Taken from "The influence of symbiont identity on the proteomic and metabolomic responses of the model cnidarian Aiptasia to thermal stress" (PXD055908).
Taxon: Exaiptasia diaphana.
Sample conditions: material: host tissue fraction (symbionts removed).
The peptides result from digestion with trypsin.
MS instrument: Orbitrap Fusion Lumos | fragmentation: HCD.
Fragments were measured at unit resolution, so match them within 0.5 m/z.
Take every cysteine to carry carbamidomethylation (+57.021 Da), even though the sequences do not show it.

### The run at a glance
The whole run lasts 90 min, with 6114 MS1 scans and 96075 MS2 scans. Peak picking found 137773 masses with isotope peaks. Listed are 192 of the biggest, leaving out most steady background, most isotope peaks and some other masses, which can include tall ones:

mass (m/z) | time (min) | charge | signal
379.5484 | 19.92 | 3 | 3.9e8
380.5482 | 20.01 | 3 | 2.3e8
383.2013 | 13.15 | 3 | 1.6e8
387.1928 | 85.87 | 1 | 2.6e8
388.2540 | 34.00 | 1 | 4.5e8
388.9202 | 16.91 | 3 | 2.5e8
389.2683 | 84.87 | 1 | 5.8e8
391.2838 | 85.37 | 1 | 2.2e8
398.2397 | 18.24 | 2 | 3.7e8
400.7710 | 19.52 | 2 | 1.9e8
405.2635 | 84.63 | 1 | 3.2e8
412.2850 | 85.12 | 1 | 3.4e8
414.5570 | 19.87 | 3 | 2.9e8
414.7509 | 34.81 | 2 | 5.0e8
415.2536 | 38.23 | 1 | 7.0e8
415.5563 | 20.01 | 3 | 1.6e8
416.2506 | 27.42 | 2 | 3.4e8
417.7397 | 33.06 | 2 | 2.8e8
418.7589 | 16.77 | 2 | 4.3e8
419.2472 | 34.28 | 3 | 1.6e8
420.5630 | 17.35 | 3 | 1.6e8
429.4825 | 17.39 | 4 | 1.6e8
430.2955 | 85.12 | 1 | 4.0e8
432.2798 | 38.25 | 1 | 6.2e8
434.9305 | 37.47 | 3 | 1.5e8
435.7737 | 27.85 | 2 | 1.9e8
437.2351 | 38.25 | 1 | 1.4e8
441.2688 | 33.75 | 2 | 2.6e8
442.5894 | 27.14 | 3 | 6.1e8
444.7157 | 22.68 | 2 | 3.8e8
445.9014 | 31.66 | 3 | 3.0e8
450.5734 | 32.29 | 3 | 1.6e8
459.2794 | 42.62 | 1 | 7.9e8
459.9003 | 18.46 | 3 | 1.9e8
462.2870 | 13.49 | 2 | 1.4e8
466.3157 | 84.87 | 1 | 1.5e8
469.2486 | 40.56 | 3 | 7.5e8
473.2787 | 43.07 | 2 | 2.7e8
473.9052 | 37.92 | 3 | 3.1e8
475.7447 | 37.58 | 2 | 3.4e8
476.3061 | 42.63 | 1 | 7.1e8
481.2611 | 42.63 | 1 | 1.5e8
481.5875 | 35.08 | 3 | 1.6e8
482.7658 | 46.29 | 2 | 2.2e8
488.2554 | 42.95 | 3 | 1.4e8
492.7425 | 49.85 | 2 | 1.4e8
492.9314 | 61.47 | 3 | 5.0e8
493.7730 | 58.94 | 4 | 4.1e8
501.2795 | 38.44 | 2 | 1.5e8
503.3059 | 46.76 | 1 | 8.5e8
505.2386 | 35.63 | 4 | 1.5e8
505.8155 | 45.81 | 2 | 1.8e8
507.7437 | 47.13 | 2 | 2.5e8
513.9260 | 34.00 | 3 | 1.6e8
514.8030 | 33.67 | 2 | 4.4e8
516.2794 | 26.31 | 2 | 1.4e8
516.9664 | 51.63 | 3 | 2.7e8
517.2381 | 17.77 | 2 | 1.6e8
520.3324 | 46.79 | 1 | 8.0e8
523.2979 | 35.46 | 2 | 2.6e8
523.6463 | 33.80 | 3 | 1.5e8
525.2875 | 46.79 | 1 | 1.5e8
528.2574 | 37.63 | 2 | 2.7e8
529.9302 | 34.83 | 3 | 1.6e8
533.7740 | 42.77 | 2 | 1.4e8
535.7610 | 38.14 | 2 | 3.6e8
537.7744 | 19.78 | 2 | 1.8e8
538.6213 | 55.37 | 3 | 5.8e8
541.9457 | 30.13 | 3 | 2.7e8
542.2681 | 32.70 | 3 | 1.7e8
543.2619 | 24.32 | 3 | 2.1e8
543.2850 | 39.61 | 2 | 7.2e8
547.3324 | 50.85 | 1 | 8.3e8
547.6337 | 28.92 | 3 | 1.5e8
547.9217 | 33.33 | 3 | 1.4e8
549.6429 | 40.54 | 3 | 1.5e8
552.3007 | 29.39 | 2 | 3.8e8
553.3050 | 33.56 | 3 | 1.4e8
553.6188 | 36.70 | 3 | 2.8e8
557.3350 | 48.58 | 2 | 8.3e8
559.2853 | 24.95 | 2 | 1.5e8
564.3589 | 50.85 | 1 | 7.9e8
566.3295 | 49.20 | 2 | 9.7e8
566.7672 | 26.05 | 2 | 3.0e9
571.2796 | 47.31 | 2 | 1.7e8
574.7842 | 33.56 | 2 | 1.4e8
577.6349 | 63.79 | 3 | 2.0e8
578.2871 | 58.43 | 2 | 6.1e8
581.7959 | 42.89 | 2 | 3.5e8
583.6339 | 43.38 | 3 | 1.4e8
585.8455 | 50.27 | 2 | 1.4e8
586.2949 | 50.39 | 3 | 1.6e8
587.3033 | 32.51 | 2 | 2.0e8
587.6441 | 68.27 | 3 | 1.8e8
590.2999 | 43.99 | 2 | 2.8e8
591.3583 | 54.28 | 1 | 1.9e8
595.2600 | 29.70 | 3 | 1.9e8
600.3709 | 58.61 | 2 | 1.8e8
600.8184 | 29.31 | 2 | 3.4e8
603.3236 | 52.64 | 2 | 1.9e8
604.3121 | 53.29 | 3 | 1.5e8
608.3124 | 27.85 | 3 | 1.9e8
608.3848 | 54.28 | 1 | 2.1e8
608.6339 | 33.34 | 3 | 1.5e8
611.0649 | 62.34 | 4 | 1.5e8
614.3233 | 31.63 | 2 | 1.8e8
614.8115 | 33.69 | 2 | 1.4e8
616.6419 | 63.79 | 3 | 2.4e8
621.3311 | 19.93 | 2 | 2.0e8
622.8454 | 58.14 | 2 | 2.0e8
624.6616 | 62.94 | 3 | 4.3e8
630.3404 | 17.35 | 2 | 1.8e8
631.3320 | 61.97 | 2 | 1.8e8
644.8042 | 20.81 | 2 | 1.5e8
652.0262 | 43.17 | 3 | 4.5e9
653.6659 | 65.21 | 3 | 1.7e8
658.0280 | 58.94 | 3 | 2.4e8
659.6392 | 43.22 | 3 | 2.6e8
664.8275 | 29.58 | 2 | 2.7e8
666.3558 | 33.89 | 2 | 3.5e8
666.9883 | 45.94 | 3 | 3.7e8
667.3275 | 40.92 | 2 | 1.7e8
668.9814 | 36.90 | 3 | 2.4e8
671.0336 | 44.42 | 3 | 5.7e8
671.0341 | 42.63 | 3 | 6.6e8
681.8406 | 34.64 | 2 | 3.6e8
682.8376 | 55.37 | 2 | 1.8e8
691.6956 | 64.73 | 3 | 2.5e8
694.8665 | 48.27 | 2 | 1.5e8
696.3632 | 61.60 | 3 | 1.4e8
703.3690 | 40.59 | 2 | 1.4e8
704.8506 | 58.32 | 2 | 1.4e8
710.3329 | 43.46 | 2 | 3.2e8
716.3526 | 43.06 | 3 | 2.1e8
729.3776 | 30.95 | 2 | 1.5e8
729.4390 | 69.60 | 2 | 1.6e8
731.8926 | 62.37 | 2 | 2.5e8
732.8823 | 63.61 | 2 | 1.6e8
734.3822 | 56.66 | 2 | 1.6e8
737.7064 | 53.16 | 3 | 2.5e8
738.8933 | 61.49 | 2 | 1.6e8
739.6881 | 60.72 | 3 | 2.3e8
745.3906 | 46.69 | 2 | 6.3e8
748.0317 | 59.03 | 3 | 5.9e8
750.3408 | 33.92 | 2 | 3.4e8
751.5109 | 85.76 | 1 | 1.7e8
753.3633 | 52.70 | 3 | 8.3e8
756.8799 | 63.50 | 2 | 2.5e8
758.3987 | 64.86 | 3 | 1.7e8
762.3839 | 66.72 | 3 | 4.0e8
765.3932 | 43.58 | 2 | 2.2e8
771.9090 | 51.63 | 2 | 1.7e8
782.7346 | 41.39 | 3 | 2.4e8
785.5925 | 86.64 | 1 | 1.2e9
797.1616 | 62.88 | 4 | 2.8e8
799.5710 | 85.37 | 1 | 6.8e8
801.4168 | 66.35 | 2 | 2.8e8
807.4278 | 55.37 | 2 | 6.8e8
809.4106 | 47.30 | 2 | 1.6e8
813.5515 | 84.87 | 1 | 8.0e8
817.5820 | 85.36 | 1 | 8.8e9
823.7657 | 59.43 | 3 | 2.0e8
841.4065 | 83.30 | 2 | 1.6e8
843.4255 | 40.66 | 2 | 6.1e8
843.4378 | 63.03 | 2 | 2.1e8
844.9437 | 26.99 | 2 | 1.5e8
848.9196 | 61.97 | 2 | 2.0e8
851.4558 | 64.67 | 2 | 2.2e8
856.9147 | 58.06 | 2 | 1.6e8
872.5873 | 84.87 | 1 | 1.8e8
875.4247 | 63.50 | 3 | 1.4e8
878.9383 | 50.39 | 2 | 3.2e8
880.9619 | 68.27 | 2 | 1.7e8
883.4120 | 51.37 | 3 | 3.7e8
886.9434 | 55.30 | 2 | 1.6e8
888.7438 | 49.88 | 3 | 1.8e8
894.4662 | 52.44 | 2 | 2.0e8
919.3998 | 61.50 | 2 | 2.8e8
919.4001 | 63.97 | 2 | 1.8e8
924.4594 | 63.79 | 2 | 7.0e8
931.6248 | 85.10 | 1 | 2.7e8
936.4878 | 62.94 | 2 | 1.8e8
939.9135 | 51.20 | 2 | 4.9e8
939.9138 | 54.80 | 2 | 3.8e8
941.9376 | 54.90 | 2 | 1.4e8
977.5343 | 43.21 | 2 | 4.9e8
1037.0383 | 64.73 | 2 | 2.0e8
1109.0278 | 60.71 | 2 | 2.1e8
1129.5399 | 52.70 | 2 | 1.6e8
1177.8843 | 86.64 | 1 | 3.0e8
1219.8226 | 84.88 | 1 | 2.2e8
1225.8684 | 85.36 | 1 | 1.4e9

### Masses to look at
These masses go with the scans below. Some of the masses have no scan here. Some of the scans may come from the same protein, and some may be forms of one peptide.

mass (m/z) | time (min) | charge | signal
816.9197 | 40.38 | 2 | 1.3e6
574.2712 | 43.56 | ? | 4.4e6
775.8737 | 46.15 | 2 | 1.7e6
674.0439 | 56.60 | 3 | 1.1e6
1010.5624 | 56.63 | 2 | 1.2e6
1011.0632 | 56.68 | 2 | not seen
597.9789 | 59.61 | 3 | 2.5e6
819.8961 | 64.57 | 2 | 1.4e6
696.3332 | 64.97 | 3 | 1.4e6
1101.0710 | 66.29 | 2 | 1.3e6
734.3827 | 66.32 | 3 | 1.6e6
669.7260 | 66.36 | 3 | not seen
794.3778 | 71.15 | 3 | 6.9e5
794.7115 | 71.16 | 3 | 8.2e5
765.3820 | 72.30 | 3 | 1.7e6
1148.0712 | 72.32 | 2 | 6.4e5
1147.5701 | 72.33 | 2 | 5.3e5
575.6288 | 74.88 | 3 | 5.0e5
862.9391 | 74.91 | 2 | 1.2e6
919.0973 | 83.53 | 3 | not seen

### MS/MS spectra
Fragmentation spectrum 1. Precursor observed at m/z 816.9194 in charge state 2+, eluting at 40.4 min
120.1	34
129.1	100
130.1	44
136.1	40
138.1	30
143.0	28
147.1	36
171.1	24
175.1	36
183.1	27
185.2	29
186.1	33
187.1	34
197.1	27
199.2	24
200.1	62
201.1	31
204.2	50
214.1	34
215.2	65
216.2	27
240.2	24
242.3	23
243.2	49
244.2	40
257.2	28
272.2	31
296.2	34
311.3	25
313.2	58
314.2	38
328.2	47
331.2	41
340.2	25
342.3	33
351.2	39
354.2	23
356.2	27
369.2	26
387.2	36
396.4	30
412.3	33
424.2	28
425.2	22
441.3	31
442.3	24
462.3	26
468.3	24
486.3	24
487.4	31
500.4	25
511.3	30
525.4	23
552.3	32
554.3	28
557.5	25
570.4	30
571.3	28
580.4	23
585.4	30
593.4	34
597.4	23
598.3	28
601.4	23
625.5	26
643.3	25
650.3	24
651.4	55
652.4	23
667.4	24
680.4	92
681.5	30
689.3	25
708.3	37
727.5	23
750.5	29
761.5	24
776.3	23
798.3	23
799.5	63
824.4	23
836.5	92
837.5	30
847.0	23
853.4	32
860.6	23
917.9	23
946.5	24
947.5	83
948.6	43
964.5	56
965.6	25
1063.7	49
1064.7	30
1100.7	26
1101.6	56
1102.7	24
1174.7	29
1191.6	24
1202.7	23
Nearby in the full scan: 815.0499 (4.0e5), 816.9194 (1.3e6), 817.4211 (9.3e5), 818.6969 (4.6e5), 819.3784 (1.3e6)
Putative peptide: ELAQQVQGVSNQFGK (confidence 0.99)
Source protein: RNA helicase (A0A913XWY2)
Annotated peaks: 120.1 imm F, 129.1 y1-18, 147.1 y1, 204.2 y2, 215.2 a2, 243.2 b2, 296.2 b3-18, 351.2 y3, 424.2 b4-18, 442.3 b4, 462.3 y4-17, 552.3 b5-18, 570.4 b5, 593.4 y5, 651.4 b6-18, 680.4 y6, 681.5 y6+i, 836.5 y8, 837.5 y8+i, 946.5 y9-18, 964.5 y9, 965.6 y9+i, 1063.7 y10, 1064.7 y10+i, 1191.6 y11

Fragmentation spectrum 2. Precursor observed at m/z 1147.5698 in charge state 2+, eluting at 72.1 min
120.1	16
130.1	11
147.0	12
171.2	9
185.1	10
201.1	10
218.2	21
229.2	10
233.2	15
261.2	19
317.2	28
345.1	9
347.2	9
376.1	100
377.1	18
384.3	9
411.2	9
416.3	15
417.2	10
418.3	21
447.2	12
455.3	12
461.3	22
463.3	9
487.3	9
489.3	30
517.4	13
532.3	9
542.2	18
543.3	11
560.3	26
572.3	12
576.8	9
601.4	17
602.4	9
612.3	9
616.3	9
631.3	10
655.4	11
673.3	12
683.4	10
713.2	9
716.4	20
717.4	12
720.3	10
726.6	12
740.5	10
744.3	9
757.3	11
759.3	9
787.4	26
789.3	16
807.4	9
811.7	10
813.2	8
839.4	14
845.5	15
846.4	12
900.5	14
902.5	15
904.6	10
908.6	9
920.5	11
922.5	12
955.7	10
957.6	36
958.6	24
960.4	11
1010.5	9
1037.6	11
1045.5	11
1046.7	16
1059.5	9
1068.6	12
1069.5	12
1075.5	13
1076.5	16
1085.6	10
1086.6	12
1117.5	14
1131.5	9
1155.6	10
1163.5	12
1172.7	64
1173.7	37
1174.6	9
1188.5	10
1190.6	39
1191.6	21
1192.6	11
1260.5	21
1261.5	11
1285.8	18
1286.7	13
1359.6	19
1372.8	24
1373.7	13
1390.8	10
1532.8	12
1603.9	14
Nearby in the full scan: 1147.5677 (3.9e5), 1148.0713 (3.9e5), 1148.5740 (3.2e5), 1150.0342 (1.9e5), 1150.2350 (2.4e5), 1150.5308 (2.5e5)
Putative peptide: TTPYDIACSISQGLADNAVVAK (confidence 0.99)
Source protein: threonine--tRNA ligase (A0A913WPH8)
Annotated peaks: 147.0 y1, 185.1 b2-18, 201.1 y2-17, 218.2 y2, 317.2 y3, 416.3 y4, 463.3 b4, 487.3 y5, 560.3 b5-18, 601.4 y6, 602.4 y6+i, 673.3 b6-18, 716.4 y7, 787.4 y8, 900.5 y9, 922.5 b8, 957.6 y10, 958.6 y10+i, 1046.7 y20(2+), 1068.6 y11-17, 1085.6 y11, 1155.6 y12-17, 1172.7 y12, 1173.7 y12+i, 1285.8 y13, 1286.7 y13+i, 1372.8 y14, 1373.7 y14+i, 1532.8 y15, 1603.9 y16

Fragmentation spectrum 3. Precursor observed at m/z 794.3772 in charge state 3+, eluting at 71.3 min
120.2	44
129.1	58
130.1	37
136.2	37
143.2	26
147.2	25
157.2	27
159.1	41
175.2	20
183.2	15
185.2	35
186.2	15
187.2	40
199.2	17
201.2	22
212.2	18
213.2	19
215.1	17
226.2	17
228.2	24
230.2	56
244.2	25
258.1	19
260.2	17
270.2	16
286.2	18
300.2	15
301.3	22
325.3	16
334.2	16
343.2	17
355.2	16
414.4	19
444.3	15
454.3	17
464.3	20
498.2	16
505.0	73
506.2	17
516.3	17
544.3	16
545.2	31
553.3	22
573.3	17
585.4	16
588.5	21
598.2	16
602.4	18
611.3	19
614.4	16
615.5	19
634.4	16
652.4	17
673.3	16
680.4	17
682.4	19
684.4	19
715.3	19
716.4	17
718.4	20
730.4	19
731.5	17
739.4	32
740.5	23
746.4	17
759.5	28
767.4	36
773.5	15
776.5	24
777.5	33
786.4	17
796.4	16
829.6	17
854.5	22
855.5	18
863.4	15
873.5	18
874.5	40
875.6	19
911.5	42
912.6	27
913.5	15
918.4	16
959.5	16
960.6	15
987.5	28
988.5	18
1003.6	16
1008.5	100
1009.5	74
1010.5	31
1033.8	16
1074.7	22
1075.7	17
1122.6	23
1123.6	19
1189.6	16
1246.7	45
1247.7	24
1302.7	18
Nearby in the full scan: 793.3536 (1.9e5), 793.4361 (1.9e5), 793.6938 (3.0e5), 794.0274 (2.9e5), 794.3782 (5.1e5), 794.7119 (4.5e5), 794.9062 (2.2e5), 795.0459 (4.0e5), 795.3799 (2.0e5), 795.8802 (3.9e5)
Putative peptide: ALNDFGQDWVLNPGDGAFYGPK (confidence 0.99)
Source protein: threonine--tRNA ligase (A0A913WPH8)
Annotated peaks: 120.2 imm F, 129.1 y1-18, 136.2 imm Y, 147.2 y1, 157.2 a2, 159.1 imm W, 185.2 b2, 226.2 y2-18, 244.2 y2, 301.3 y3, 464.3 y4, 505.0 y10(2+), 544.3 b5-17, 611.3 y5, 682.4 y6, 718.4 a7, 739.4 y7, 746.4 b7, 854.5 y8, 911.5 y9, 912.6 y9+i, 959.5 b18(2+), 1008.5 y10, 1009.5 y10+i, 1122.6 y11, 1123.6 y11+i

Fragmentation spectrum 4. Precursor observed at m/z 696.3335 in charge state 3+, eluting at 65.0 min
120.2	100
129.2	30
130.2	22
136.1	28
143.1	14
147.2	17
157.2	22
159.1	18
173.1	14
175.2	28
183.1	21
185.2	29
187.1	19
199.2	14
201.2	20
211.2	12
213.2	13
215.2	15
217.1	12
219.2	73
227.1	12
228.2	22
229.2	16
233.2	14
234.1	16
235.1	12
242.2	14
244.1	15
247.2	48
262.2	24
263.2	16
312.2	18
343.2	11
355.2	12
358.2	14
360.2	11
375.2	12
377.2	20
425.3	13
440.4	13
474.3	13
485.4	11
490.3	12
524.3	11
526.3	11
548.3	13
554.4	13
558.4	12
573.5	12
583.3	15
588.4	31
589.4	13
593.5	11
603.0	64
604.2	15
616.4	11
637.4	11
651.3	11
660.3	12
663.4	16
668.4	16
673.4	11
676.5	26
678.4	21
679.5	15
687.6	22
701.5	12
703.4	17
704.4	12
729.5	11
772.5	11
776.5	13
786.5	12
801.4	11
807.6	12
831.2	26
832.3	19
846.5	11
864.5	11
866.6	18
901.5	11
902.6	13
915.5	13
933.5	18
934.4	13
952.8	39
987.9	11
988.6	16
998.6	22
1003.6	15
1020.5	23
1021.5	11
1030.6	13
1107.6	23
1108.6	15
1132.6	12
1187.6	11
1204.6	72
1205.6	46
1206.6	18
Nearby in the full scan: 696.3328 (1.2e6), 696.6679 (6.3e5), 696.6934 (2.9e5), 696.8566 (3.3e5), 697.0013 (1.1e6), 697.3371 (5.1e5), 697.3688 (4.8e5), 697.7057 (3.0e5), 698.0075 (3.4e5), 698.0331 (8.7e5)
Putative peptide: FVINFDFPSSTEDYIHR (confidence 0.99)
Source protein: RNA helicase (A0A913XWY2)
Annotated peaks: 120.2 imm F, 136.1 imm Y, 175.2 y1, 219.2 a2, 247.2 b2, 312.2 y2, 360.2 b3, 425.3 y3, 474.3 b4, 554.4 y9(2+), 588.4 y4, 589.4 y4+i, 603.0 y10(2+), 676.5 y11(2+), 703.4 y5, 807.6 y13(2+), 864.5 y14(2+), 933.5 y7, 934.4 y7+i, 1020.5 y8, 1021.5 y8+i, 1107.6 y9, 1108.6 y9+i, 1204.6 y10, 1205.6 y10+i

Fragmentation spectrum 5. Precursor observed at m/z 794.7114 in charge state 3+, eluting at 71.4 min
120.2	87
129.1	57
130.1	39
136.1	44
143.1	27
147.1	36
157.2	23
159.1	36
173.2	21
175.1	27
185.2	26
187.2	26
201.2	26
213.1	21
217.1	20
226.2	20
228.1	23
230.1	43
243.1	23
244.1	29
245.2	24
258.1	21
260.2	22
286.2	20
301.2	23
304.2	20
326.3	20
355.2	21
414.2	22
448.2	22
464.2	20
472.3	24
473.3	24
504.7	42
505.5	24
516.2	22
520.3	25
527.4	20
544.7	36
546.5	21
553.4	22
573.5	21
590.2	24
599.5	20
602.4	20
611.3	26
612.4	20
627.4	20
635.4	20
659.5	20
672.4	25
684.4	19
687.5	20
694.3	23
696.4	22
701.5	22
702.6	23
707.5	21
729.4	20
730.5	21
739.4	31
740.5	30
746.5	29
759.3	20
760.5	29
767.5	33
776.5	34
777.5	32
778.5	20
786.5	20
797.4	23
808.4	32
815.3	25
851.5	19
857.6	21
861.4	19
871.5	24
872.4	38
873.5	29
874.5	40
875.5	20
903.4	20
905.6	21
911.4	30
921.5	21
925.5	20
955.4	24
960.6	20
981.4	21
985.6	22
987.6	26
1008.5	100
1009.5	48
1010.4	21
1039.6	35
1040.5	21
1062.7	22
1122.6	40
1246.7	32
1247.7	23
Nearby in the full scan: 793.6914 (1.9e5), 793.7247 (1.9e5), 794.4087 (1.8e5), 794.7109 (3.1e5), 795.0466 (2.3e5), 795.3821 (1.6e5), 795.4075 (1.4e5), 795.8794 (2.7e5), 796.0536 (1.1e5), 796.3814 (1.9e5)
Putative peptide: ALNDFGQDWVLNPGDGAFYGPK via the M+1 peak (confidence 0.99)
Source protein: threonine--tRNA ligase (A0A913WPH8)
Annotated peaks: 120.2 imm F, 129.1 y1-18, 136.1 imm Y, 147.1 y1, 157.2 a2, 159.1 imm W, 185.2 b2, 226.2 y2-18, 244.1 y2, 301.2 y3, 414.2 b4, 464.2 y4, 504.7 y10(2+), 611.3 y5, 687.5 b12(2+), 739.4 y7, 861.4 b8, 911.4 y9, 1008.5 y10, 1009.5 y10+i, 1122.6 y11

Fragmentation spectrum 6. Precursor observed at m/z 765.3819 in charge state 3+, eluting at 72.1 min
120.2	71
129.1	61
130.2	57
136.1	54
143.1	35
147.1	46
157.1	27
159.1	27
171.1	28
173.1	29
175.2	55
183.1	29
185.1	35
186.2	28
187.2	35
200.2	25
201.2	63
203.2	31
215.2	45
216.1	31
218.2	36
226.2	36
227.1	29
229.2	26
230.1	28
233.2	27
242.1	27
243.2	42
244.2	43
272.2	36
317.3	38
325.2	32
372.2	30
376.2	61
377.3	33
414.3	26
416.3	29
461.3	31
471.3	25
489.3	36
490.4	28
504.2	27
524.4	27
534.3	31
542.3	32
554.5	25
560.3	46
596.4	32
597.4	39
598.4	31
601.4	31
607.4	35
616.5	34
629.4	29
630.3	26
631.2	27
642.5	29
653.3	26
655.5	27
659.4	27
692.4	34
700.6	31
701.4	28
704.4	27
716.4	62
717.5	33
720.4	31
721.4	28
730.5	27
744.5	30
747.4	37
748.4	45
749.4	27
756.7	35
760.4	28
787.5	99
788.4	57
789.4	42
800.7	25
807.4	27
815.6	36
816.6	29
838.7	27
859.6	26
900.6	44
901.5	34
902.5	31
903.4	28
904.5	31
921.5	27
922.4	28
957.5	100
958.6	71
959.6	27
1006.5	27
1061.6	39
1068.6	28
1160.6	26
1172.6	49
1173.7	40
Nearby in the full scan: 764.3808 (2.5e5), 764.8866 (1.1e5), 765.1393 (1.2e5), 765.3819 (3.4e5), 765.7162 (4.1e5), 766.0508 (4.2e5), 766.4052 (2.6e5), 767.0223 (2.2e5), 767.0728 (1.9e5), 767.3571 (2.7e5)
Same neutral mass as scan 2, in a different charge state and at about the same time. Shared peaks include scan 2's y3, y4, y6, y7, y8, y9, y10 and y12.
Putative peptide: TTPYDIACSISQGLADNAVVAK (confidence 0.99)
Source protein: threonine--tRNA ligase (A0A913WPH8)
Annotated peaks: 129.1 y1-18, 136.1 imm Y, 147.1 y1, 159.1 y3(2+), 175.2 a2, 185.1 b2-18, 200.2 y2-18, 203.2 b2, 218.2 y2, 272.2 a3, 317.3 y3, 416.3 y4, 560.3 b5-18, 601.4 y6, 716.4 y7, 717.5 y7+i, 787.5 y8, 788.4 y8+i, 838.7 b16-18(2+), 900.6 y9, 904.5 b17(2+) or b8-18, 922.4 b8, 957.5 y10, 958.6 y10+i, 1068.6 y11-17, 1172.6 y12, 1173.7 y12+i

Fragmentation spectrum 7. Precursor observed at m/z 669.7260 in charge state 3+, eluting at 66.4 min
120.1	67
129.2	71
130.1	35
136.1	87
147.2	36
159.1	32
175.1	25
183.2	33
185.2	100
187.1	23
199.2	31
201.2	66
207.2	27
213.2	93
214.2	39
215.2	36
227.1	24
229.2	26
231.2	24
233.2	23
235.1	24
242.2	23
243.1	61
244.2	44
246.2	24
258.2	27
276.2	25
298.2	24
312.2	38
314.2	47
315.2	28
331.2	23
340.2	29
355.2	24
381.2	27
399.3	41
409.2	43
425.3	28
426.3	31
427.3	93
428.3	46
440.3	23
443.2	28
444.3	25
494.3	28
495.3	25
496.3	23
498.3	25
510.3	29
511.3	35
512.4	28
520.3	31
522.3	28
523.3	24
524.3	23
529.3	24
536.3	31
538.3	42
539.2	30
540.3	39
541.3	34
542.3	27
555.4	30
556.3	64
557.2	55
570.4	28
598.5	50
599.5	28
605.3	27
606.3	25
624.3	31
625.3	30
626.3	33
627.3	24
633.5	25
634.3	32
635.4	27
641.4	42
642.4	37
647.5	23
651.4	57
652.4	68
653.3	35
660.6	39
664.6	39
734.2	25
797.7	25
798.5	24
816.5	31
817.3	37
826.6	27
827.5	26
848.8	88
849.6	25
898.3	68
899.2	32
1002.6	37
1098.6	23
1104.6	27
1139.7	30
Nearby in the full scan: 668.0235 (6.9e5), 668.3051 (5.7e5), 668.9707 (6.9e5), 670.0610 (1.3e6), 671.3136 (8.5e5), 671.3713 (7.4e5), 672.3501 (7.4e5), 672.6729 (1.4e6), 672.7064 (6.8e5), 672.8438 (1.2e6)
Putative peptide: VLVTGADVLHSFAVPALAVK (confidence 0.98)
Source protein: Cytochrome c oxidase subunit 2 (coii, T2L1X9)
Annotated peaks: 120.1 imm F, 129.2 y1-18, 147.2 y1, 185.2 a2, 213.2 b2, 229.2 y2-17, 246.2 y2, 312.2 b3, 494.3 b10-18(2+), 570.4 y11(2+), 598.5 y6, 734.2 y14(2+), 848.8 y17(2+), 898.3 y18(2+), 1002.6 y10, 1139.7 y11

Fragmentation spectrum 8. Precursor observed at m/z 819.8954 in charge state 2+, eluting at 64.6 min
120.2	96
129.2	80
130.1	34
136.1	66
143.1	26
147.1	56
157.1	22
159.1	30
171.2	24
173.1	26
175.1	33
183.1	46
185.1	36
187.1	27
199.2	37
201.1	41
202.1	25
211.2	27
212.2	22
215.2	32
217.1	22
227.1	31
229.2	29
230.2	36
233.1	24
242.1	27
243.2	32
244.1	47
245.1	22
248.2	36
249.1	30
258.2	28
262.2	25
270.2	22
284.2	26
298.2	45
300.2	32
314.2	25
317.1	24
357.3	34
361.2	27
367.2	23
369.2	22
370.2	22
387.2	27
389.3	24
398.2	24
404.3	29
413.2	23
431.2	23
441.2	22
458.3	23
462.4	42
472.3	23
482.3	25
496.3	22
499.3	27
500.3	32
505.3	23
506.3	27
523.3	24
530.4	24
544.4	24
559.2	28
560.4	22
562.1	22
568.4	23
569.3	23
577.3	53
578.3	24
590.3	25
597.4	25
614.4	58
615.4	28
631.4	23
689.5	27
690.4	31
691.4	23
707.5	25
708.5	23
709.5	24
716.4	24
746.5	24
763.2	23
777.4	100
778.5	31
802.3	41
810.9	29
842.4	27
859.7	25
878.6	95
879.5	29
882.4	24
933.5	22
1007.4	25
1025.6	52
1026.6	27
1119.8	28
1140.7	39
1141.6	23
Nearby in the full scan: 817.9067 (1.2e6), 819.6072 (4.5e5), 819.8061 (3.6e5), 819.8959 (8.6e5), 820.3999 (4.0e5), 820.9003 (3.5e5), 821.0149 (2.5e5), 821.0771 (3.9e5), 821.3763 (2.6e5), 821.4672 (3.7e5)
Putative peptide: [Gln->pyro-Glu]-QVSSNDFTSLDTLTK (confidence 0.99)
Source protein: threonine--tRNA ligase (A0A913WPH8)
Annotated peaks: 120.2 imm F, 129.2 y1-18, 147.1 y1, 183.1 a2, 211.2 b2, 248.2 y2, 270.2 a3, 298.2 b3, 361.2 y3, 367.2 b4-18, 389.3 y7(2+), 462.4 y4, 482.3 b5-17, 499.3 b5, 577.3 y5, 578.3 y5+i, 614.4 b6, 615.4 b6+i, 690.4 y6, 777.4 y7, 778.5 y7+i, 810.9 parent-18(2+), 878.6 y8, 879.5 y8+i, 1025.6 y9, 1026.6 y9+i, 1140.7 y10, 1141.6 y10+i

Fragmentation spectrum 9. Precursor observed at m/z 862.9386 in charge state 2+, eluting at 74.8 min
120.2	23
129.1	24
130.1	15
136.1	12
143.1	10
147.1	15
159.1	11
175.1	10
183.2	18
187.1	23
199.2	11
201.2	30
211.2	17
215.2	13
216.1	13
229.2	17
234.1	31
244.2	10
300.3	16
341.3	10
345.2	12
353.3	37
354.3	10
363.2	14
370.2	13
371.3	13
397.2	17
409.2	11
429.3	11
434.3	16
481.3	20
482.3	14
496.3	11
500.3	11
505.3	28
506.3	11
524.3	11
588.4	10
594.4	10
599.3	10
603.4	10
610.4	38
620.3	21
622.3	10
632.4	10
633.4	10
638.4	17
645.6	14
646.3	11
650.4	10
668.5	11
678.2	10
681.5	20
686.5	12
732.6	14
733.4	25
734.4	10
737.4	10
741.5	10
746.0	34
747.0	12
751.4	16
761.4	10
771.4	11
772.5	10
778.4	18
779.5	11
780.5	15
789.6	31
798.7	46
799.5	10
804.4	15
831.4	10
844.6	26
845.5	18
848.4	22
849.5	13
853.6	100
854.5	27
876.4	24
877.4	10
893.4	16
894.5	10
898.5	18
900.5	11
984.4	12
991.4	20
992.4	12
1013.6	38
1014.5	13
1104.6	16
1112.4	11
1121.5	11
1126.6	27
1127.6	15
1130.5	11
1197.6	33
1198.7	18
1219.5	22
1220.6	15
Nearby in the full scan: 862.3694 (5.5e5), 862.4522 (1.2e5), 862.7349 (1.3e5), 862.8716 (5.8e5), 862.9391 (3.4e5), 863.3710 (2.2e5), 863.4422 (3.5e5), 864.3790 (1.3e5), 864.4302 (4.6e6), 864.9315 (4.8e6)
Putative peptide: EVEGLAIDFLNDYVK (confidence 0.99)
Source protein: RNA helicase (A0A913XWY2)
Annotated peaks: 120.2 imm F, 129.1 y1-18, 136.1 imm Y, 147.1 y1, 201.2 a2, 211.2 b2-18, 229.2 b2, 397.2 b4-18, 409.2 y3, 500.3 a5, 524.3 y4, 599.3 b6, 638.4 y5, 733.4 y6-18, 734.4 y6-18+i, 751.4 y6, 789.6 y14-18(2+), 798.7 y14(2+), 853.6 parent-18(2+), 898.5 y7, 1013.6 y8, 1014.5 y8+i, 1126.6 y9, 1127.6 y9+i, 1197.6 y10, 1198.7 y10+i

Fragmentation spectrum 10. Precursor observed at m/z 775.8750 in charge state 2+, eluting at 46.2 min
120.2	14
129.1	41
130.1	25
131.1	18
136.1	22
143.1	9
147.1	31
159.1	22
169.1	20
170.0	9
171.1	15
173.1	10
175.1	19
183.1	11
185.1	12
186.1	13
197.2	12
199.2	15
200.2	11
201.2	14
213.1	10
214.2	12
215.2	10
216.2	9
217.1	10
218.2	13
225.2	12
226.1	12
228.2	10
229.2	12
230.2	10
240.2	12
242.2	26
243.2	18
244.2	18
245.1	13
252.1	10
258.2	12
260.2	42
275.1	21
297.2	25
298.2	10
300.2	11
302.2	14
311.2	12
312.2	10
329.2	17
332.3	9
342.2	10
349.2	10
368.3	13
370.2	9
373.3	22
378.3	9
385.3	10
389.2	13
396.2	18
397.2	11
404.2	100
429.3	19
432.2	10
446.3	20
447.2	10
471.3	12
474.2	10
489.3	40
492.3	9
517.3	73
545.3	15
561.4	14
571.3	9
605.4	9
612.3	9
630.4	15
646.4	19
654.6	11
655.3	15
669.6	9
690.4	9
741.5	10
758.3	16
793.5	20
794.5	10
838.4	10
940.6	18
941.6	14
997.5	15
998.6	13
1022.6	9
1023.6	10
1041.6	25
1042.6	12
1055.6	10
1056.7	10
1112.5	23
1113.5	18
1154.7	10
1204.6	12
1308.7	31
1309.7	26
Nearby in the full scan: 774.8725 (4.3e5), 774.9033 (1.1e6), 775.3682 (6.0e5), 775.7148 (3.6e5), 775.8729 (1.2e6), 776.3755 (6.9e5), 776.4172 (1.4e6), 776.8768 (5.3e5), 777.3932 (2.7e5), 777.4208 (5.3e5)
Putative peptide: TGTSYTFFTVNNAK (confidence 0.99)
Source protein: RNA helicase (A0A913XWY2)
Annotated peaks: 120.2 imm F, 129.1 y1-18, 136.1 imm Y, 147.1 y1, 159.1 b2, 201.2 y2-17, 218.2 y2, 242.2 b3-18, 260.2 b3, 329.2 b4-18, 332.3 y3, 429.3 y4-17, 446.3 y4, 492.3 b5-18, 545.3 y5, 646.4 y6, 758.3 b7, 793.5 y7, 794.5 y7+i, 940.6 y8, 1041.6 y9, 1042.6 y9+i, 1204.6 y10

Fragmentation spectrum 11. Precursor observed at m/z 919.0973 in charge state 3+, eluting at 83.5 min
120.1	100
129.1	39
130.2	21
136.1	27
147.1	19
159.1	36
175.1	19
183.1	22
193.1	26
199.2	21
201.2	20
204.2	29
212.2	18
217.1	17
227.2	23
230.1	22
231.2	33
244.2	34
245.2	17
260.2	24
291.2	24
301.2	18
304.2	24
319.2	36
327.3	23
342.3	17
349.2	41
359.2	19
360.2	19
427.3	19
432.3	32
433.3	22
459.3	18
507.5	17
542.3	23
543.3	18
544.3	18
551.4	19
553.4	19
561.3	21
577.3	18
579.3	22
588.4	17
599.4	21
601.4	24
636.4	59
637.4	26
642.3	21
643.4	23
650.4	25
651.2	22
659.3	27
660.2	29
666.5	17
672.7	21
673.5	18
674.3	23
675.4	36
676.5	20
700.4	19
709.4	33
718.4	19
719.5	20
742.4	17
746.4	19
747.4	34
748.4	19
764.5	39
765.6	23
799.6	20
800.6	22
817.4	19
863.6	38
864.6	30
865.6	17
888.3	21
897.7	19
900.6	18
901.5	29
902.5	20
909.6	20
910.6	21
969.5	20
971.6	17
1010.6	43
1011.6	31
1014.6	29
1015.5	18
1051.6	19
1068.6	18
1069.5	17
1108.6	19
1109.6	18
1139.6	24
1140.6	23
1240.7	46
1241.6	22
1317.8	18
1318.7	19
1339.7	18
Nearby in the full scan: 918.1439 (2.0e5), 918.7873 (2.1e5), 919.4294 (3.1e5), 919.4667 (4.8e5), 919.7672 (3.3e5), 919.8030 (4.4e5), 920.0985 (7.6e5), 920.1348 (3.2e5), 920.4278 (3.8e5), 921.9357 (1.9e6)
Putative peptide: no reliable match

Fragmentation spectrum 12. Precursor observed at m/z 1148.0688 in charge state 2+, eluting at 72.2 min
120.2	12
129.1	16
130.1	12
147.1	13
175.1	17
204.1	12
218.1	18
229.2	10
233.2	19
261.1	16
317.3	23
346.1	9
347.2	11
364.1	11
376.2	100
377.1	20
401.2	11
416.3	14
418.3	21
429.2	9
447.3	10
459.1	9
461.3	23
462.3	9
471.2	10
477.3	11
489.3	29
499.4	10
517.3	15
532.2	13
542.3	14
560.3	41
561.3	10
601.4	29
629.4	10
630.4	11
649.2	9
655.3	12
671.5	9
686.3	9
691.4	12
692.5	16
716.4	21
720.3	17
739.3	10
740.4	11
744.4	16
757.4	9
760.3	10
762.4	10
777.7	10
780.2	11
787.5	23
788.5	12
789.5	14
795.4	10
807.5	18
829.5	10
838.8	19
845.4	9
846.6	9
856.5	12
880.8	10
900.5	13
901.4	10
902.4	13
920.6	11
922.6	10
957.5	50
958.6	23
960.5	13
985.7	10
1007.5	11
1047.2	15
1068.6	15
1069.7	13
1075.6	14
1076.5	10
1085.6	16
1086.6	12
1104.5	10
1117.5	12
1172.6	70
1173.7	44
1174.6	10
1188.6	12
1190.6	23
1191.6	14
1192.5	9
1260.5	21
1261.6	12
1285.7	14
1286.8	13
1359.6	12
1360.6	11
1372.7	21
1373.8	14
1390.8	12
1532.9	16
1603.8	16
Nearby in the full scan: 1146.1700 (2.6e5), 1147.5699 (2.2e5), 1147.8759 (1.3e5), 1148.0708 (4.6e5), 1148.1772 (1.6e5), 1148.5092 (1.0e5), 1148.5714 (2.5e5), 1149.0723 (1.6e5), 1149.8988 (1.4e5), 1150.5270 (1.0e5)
Putative peptide: TTPYDIACSISQGLADNAVVAK via the M+1 peak (confidence 0.99)
Source protein: threonine--tRNA ligase (A0A913WPH8)
Annotated peaks: 147.1 y1, 175.1 a2, 218.1 y2, 317.3 y3, 416.3 y4, 560.3 b5-18, 561.3 b5-18+i, 601.4 y6, 691.4 b6, 716.4 y7, 744.4 b7-18, 762.4 b7, 787.5 y8, 788.5 y8+i, 900.5 y9, 901.4 y9+i, 957.5 y10, 958.6 y10+i, 1068.6 y11-17, 1069.7 y11-17+i, 1085.6 y11, 1086.6 y11+i, 1104.5 b10-18, 1172.6 y12, 1173.7 y12+i, 1285.7 y13, 1286.8 y13+i, 1372.7 y14, 1373.8 y14+i, 1532.9 y15, 1603.8 y16

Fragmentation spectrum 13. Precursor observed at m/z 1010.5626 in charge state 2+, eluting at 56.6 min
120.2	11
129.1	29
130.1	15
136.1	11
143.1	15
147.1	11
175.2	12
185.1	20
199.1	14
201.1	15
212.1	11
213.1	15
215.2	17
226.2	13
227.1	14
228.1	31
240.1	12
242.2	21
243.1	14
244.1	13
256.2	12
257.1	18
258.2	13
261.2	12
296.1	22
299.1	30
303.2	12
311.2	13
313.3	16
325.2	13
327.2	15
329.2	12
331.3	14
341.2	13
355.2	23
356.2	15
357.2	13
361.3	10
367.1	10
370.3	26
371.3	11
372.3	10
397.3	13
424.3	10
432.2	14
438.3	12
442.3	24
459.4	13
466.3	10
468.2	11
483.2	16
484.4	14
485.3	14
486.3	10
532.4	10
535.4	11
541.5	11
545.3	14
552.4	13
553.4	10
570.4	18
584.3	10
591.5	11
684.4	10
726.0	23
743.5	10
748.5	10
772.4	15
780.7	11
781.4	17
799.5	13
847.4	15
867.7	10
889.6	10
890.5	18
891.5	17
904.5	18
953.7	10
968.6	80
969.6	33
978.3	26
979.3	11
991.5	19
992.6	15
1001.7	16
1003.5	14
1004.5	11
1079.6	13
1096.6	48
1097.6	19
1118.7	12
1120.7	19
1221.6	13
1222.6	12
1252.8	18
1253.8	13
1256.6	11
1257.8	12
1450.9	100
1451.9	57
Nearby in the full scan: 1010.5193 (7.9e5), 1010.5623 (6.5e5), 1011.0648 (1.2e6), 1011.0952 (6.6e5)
Putative peptide: LTVQQPTGVQPVNLLEQR (confidence 0.99)
Source protein: Uncharacterized protein (A0A913YMB6)
Annotated peaks: 175.2 y1, 215.2 b2, 303.2 y2, 424.3 b4-18, 432.2 y3, 442.3 b4, 545.3 y4, 552.4 b5-18, 570.4 b5, 726.0 y13(2+), 772.4 y6, 968.6 y8, 969.6 y8+i, 1001.7 parent-18(2+), 1079.6 y9-17, 1096.6 y9, 1097.6 y9+i, 1252.8 y11, 1253.8 y11+i, 1450.9 y13, 1451.9 y13+i

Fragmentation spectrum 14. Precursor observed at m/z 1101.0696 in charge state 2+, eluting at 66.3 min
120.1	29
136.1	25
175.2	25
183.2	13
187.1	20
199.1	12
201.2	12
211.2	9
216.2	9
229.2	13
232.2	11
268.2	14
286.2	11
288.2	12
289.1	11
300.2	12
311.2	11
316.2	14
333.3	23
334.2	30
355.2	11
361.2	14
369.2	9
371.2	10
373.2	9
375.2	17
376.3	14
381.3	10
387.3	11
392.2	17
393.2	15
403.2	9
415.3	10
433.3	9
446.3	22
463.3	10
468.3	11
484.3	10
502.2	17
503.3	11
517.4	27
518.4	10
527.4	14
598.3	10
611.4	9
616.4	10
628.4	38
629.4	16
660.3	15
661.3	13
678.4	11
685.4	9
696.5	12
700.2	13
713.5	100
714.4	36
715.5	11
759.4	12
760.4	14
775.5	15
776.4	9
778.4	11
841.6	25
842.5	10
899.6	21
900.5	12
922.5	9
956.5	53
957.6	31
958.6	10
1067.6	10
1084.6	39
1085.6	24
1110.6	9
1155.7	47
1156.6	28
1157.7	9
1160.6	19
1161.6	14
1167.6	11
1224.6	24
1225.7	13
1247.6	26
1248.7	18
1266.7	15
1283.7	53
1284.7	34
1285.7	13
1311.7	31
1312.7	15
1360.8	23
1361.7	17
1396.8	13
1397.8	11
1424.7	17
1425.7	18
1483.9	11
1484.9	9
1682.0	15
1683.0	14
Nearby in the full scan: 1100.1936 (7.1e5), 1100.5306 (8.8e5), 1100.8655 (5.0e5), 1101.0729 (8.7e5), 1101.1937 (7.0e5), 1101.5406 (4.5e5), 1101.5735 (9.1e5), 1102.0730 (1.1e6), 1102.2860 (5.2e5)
Putative peptide: EGFVSPTSIQAQGWPVALTGR (confidence 0.99)
Source protein: RNA helicase (A0A913XWY2)
Annotated peaks: 120.1 imm F, 175.2 y1, 187.1 b2, 232.2 y2, 316.2 b3-18 or y3-17, 333.3 y3, 334.2 b3, 415.3 b4-18, 433.3 b4, 446.3 y4, 502.2 b5-18, 517.4 y5, 518.4 y5+i, 616.4 y6, 696.5 y7-17, 713.5 y7, 714.4 y7+i, 841.6 y16(2+), 899.6 y8, 956.5 y9, 957.6 y9+i, 1067.6 y10-17, 1084.6 y10, 1085.6 y10+i, 1155.7 y11, 1156.6 y11+i, 1266.7 y12-17, 1283.7 y12, 1284.7 y12+i, 1396.8 y13, 1397.8 y13+i, 1483.9 y14, 1484.9 y14+i, 1682.0 y16, 1683.0 y16+i

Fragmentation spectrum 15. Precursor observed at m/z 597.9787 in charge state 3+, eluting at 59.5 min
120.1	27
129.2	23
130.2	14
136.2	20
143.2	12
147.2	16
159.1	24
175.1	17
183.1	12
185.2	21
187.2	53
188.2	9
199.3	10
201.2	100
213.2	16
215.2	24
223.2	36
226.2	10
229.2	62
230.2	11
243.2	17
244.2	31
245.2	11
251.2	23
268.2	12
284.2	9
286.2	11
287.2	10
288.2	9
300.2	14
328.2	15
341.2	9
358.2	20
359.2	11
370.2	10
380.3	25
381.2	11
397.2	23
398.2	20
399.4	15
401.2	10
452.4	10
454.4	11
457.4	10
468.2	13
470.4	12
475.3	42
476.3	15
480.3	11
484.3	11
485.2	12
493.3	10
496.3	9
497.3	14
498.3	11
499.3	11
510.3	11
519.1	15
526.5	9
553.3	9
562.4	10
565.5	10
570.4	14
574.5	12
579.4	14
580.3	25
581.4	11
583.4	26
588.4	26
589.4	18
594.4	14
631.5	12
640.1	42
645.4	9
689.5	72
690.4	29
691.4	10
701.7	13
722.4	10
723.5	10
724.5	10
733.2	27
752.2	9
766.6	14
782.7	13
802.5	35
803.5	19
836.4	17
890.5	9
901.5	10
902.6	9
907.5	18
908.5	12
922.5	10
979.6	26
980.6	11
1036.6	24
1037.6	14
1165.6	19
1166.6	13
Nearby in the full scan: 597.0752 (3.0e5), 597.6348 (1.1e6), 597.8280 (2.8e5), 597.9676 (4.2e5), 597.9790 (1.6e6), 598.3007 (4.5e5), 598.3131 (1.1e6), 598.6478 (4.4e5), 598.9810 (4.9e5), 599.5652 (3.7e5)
Putative peptide: DLVSVLEEANQHVNPK (confidence 0.99)
Source protein: RNA helicase (A0A913XWY2)
Annotated peaks: 147.2 y1, 201.2 a2, 226.2 y2-18, 229.2 b2, 244.2 y2, 300.2 a3, 328.2 b3, 358.2 y3, 397.2 b4-18, 454.4 y8(2+), 457.4 y4, 496.3 b5-18, 519.1 y9(2+), 583.4 y10(2+), 594.4 y5, 640.1 y11(2+), 689.5 y12(2+), 722.4 y6, 733.2 y13(2+), 782.7 y14(2+), 836.4 y7, 907.5 y8, 908.5 y8+i, 1036.6 y9, 1037.6 y9+i, 1165.6 y10, 1166.6 y10+i

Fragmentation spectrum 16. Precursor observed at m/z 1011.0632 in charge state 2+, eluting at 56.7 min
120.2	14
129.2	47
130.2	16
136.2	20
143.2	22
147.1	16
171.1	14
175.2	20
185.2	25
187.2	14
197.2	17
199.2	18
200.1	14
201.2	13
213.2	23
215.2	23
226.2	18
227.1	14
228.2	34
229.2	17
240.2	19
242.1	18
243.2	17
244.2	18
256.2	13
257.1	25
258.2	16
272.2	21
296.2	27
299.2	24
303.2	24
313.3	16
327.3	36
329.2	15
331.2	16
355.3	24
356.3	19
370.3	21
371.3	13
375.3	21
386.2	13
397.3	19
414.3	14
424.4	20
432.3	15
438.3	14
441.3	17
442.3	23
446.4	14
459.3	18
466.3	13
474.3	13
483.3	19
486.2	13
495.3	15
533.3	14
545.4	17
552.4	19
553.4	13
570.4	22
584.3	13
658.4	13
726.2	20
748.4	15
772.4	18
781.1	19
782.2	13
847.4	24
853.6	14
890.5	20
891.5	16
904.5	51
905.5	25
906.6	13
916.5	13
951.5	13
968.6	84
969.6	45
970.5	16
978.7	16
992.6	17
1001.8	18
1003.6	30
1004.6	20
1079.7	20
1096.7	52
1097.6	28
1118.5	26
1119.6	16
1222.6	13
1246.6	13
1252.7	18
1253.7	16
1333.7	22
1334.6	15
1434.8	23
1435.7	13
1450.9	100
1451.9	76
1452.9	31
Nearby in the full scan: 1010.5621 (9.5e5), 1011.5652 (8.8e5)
Putative peptide: LTVQQPTGVQPVNLLEQR via the M+1 peak (confidence 0.99)
Source protein: Uncharacterized protein (A0A913YMB6)
Annotated peaks: 175.2 y1, 187.2 a2, 197.2 b2-18, 215.2 b2, 296.2 b3-18, 303.2 y2, 414.3 a4, 424.4 b4-18, 432.3 y3, 442.3 b4, 545.4 y4, 552.4 b5-18, 570.4 b5, 658.4 y5, 772.4 y6, 853.6 y7-18, 951.5 y8-17, 968.6 y8, 969.6 y8+i, 1001.8 parent-18(2+), 1079.7 y9-17, 1096.7 y9, 1097.6 y9+i, 1252.7 y11, 1253.7 y11+i, 1450.9 y13, 1451.9 y13+i

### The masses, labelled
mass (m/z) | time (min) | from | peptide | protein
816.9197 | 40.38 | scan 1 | ELAQQVQGVSNQFGK | RNA helicase (A0A913XWY2)
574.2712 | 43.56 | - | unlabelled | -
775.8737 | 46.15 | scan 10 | TGTSYTFFTVNNAK | RNA helicase (A0A913XWY2)
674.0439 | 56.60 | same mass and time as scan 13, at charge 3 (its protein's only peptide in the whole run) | LTVQQPTGVQPVNLLEQR | Uncharacterized protein (A0A913YMB6) (rests on one peptide)
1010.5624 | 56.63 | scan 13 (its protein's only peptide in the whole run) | LTVQQPTGVQPVNLLEQR | Uncharacterized protein (A0A913YMB6) (rests on one peptide)
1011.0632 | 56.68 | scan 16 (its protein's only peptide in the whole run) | LTVQQPTGVQPVNLLEQR via the M+1 peak | Uncharacterized protein (A0A913YMB6) (rests on one peptide)
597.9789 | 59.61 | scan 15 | DLVSVLEEANQHVNPK | RNA helicase (A0A913XWY2)
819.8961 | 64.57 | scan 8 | [Gln->pyro-Glu]-QVSSNDFTSLDTLTK | threonine--tRNA ligase (A0A913WPH8)
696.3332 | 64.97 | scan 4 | FVINFDFPSSTEDYIHR | RNA helicase (A0A913XWY2)
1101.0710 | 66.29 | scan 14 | EGFVSPTSIQAQGWPVALTGR | RNA helicase (A0A913XWY2)
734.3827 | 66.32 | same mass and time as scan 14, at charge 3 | EGFVSPTSIQAQGWPVALTGR | RNA helicase (A0A913XWY2)
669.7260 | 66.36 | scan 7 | VLVTGADVLHSFAVPALAVK | coii
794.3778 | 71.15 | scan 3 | ALNDFGQDWVLNPGDGAFYGPK | threonine--tRNA ligase (A0A913WPH8)
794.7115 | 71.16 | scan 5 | ALNDFGQDWVLNPGDGAFYGPK via the M+1 peak | threonine--tRNA ligase (A0A913WPH8)
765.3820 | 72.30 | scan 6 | TTPYDIACSISQGLADNAVVAK | threonine--tRNA ligase (A0A913WPH8)
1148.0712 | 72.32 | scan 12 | TTPYDIACSISQGLADNAVVAK via the M+1 peak | threonine--tRNA ligase (A0A913WPH8)
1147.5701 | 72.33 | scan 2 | TTPYDIACSISQGLADNAVVAK | threonine--tRNA ligase (A0A913WPH8)
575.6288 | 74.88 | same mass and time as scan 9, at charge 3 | EVEGLAIDFLNDYVK | RNA helicase (A0A913XWY2)
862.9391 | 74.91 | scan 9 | EVEGLAIDFLNDYVK | RNA helicase (A0A913XWY2)
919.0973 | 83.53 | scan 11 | unlabelled | -

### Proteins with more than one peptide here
- Scans 1, 4, 9, 10, 14 and 15: 6 peptides of RNA helicase (A0A913XWY2). These scans cover residues 174-194, 240-254, 347-361, 474-490, 500-513 and 517-532 of its 712 residues.
- Scans 2, 3, 5, 6, 8 and 12: 3 peptides of threonine--tRNA ligase (A0A913WPH8). These scans cover residues 122-143, 215-229 and 526-547 of its 727 residues.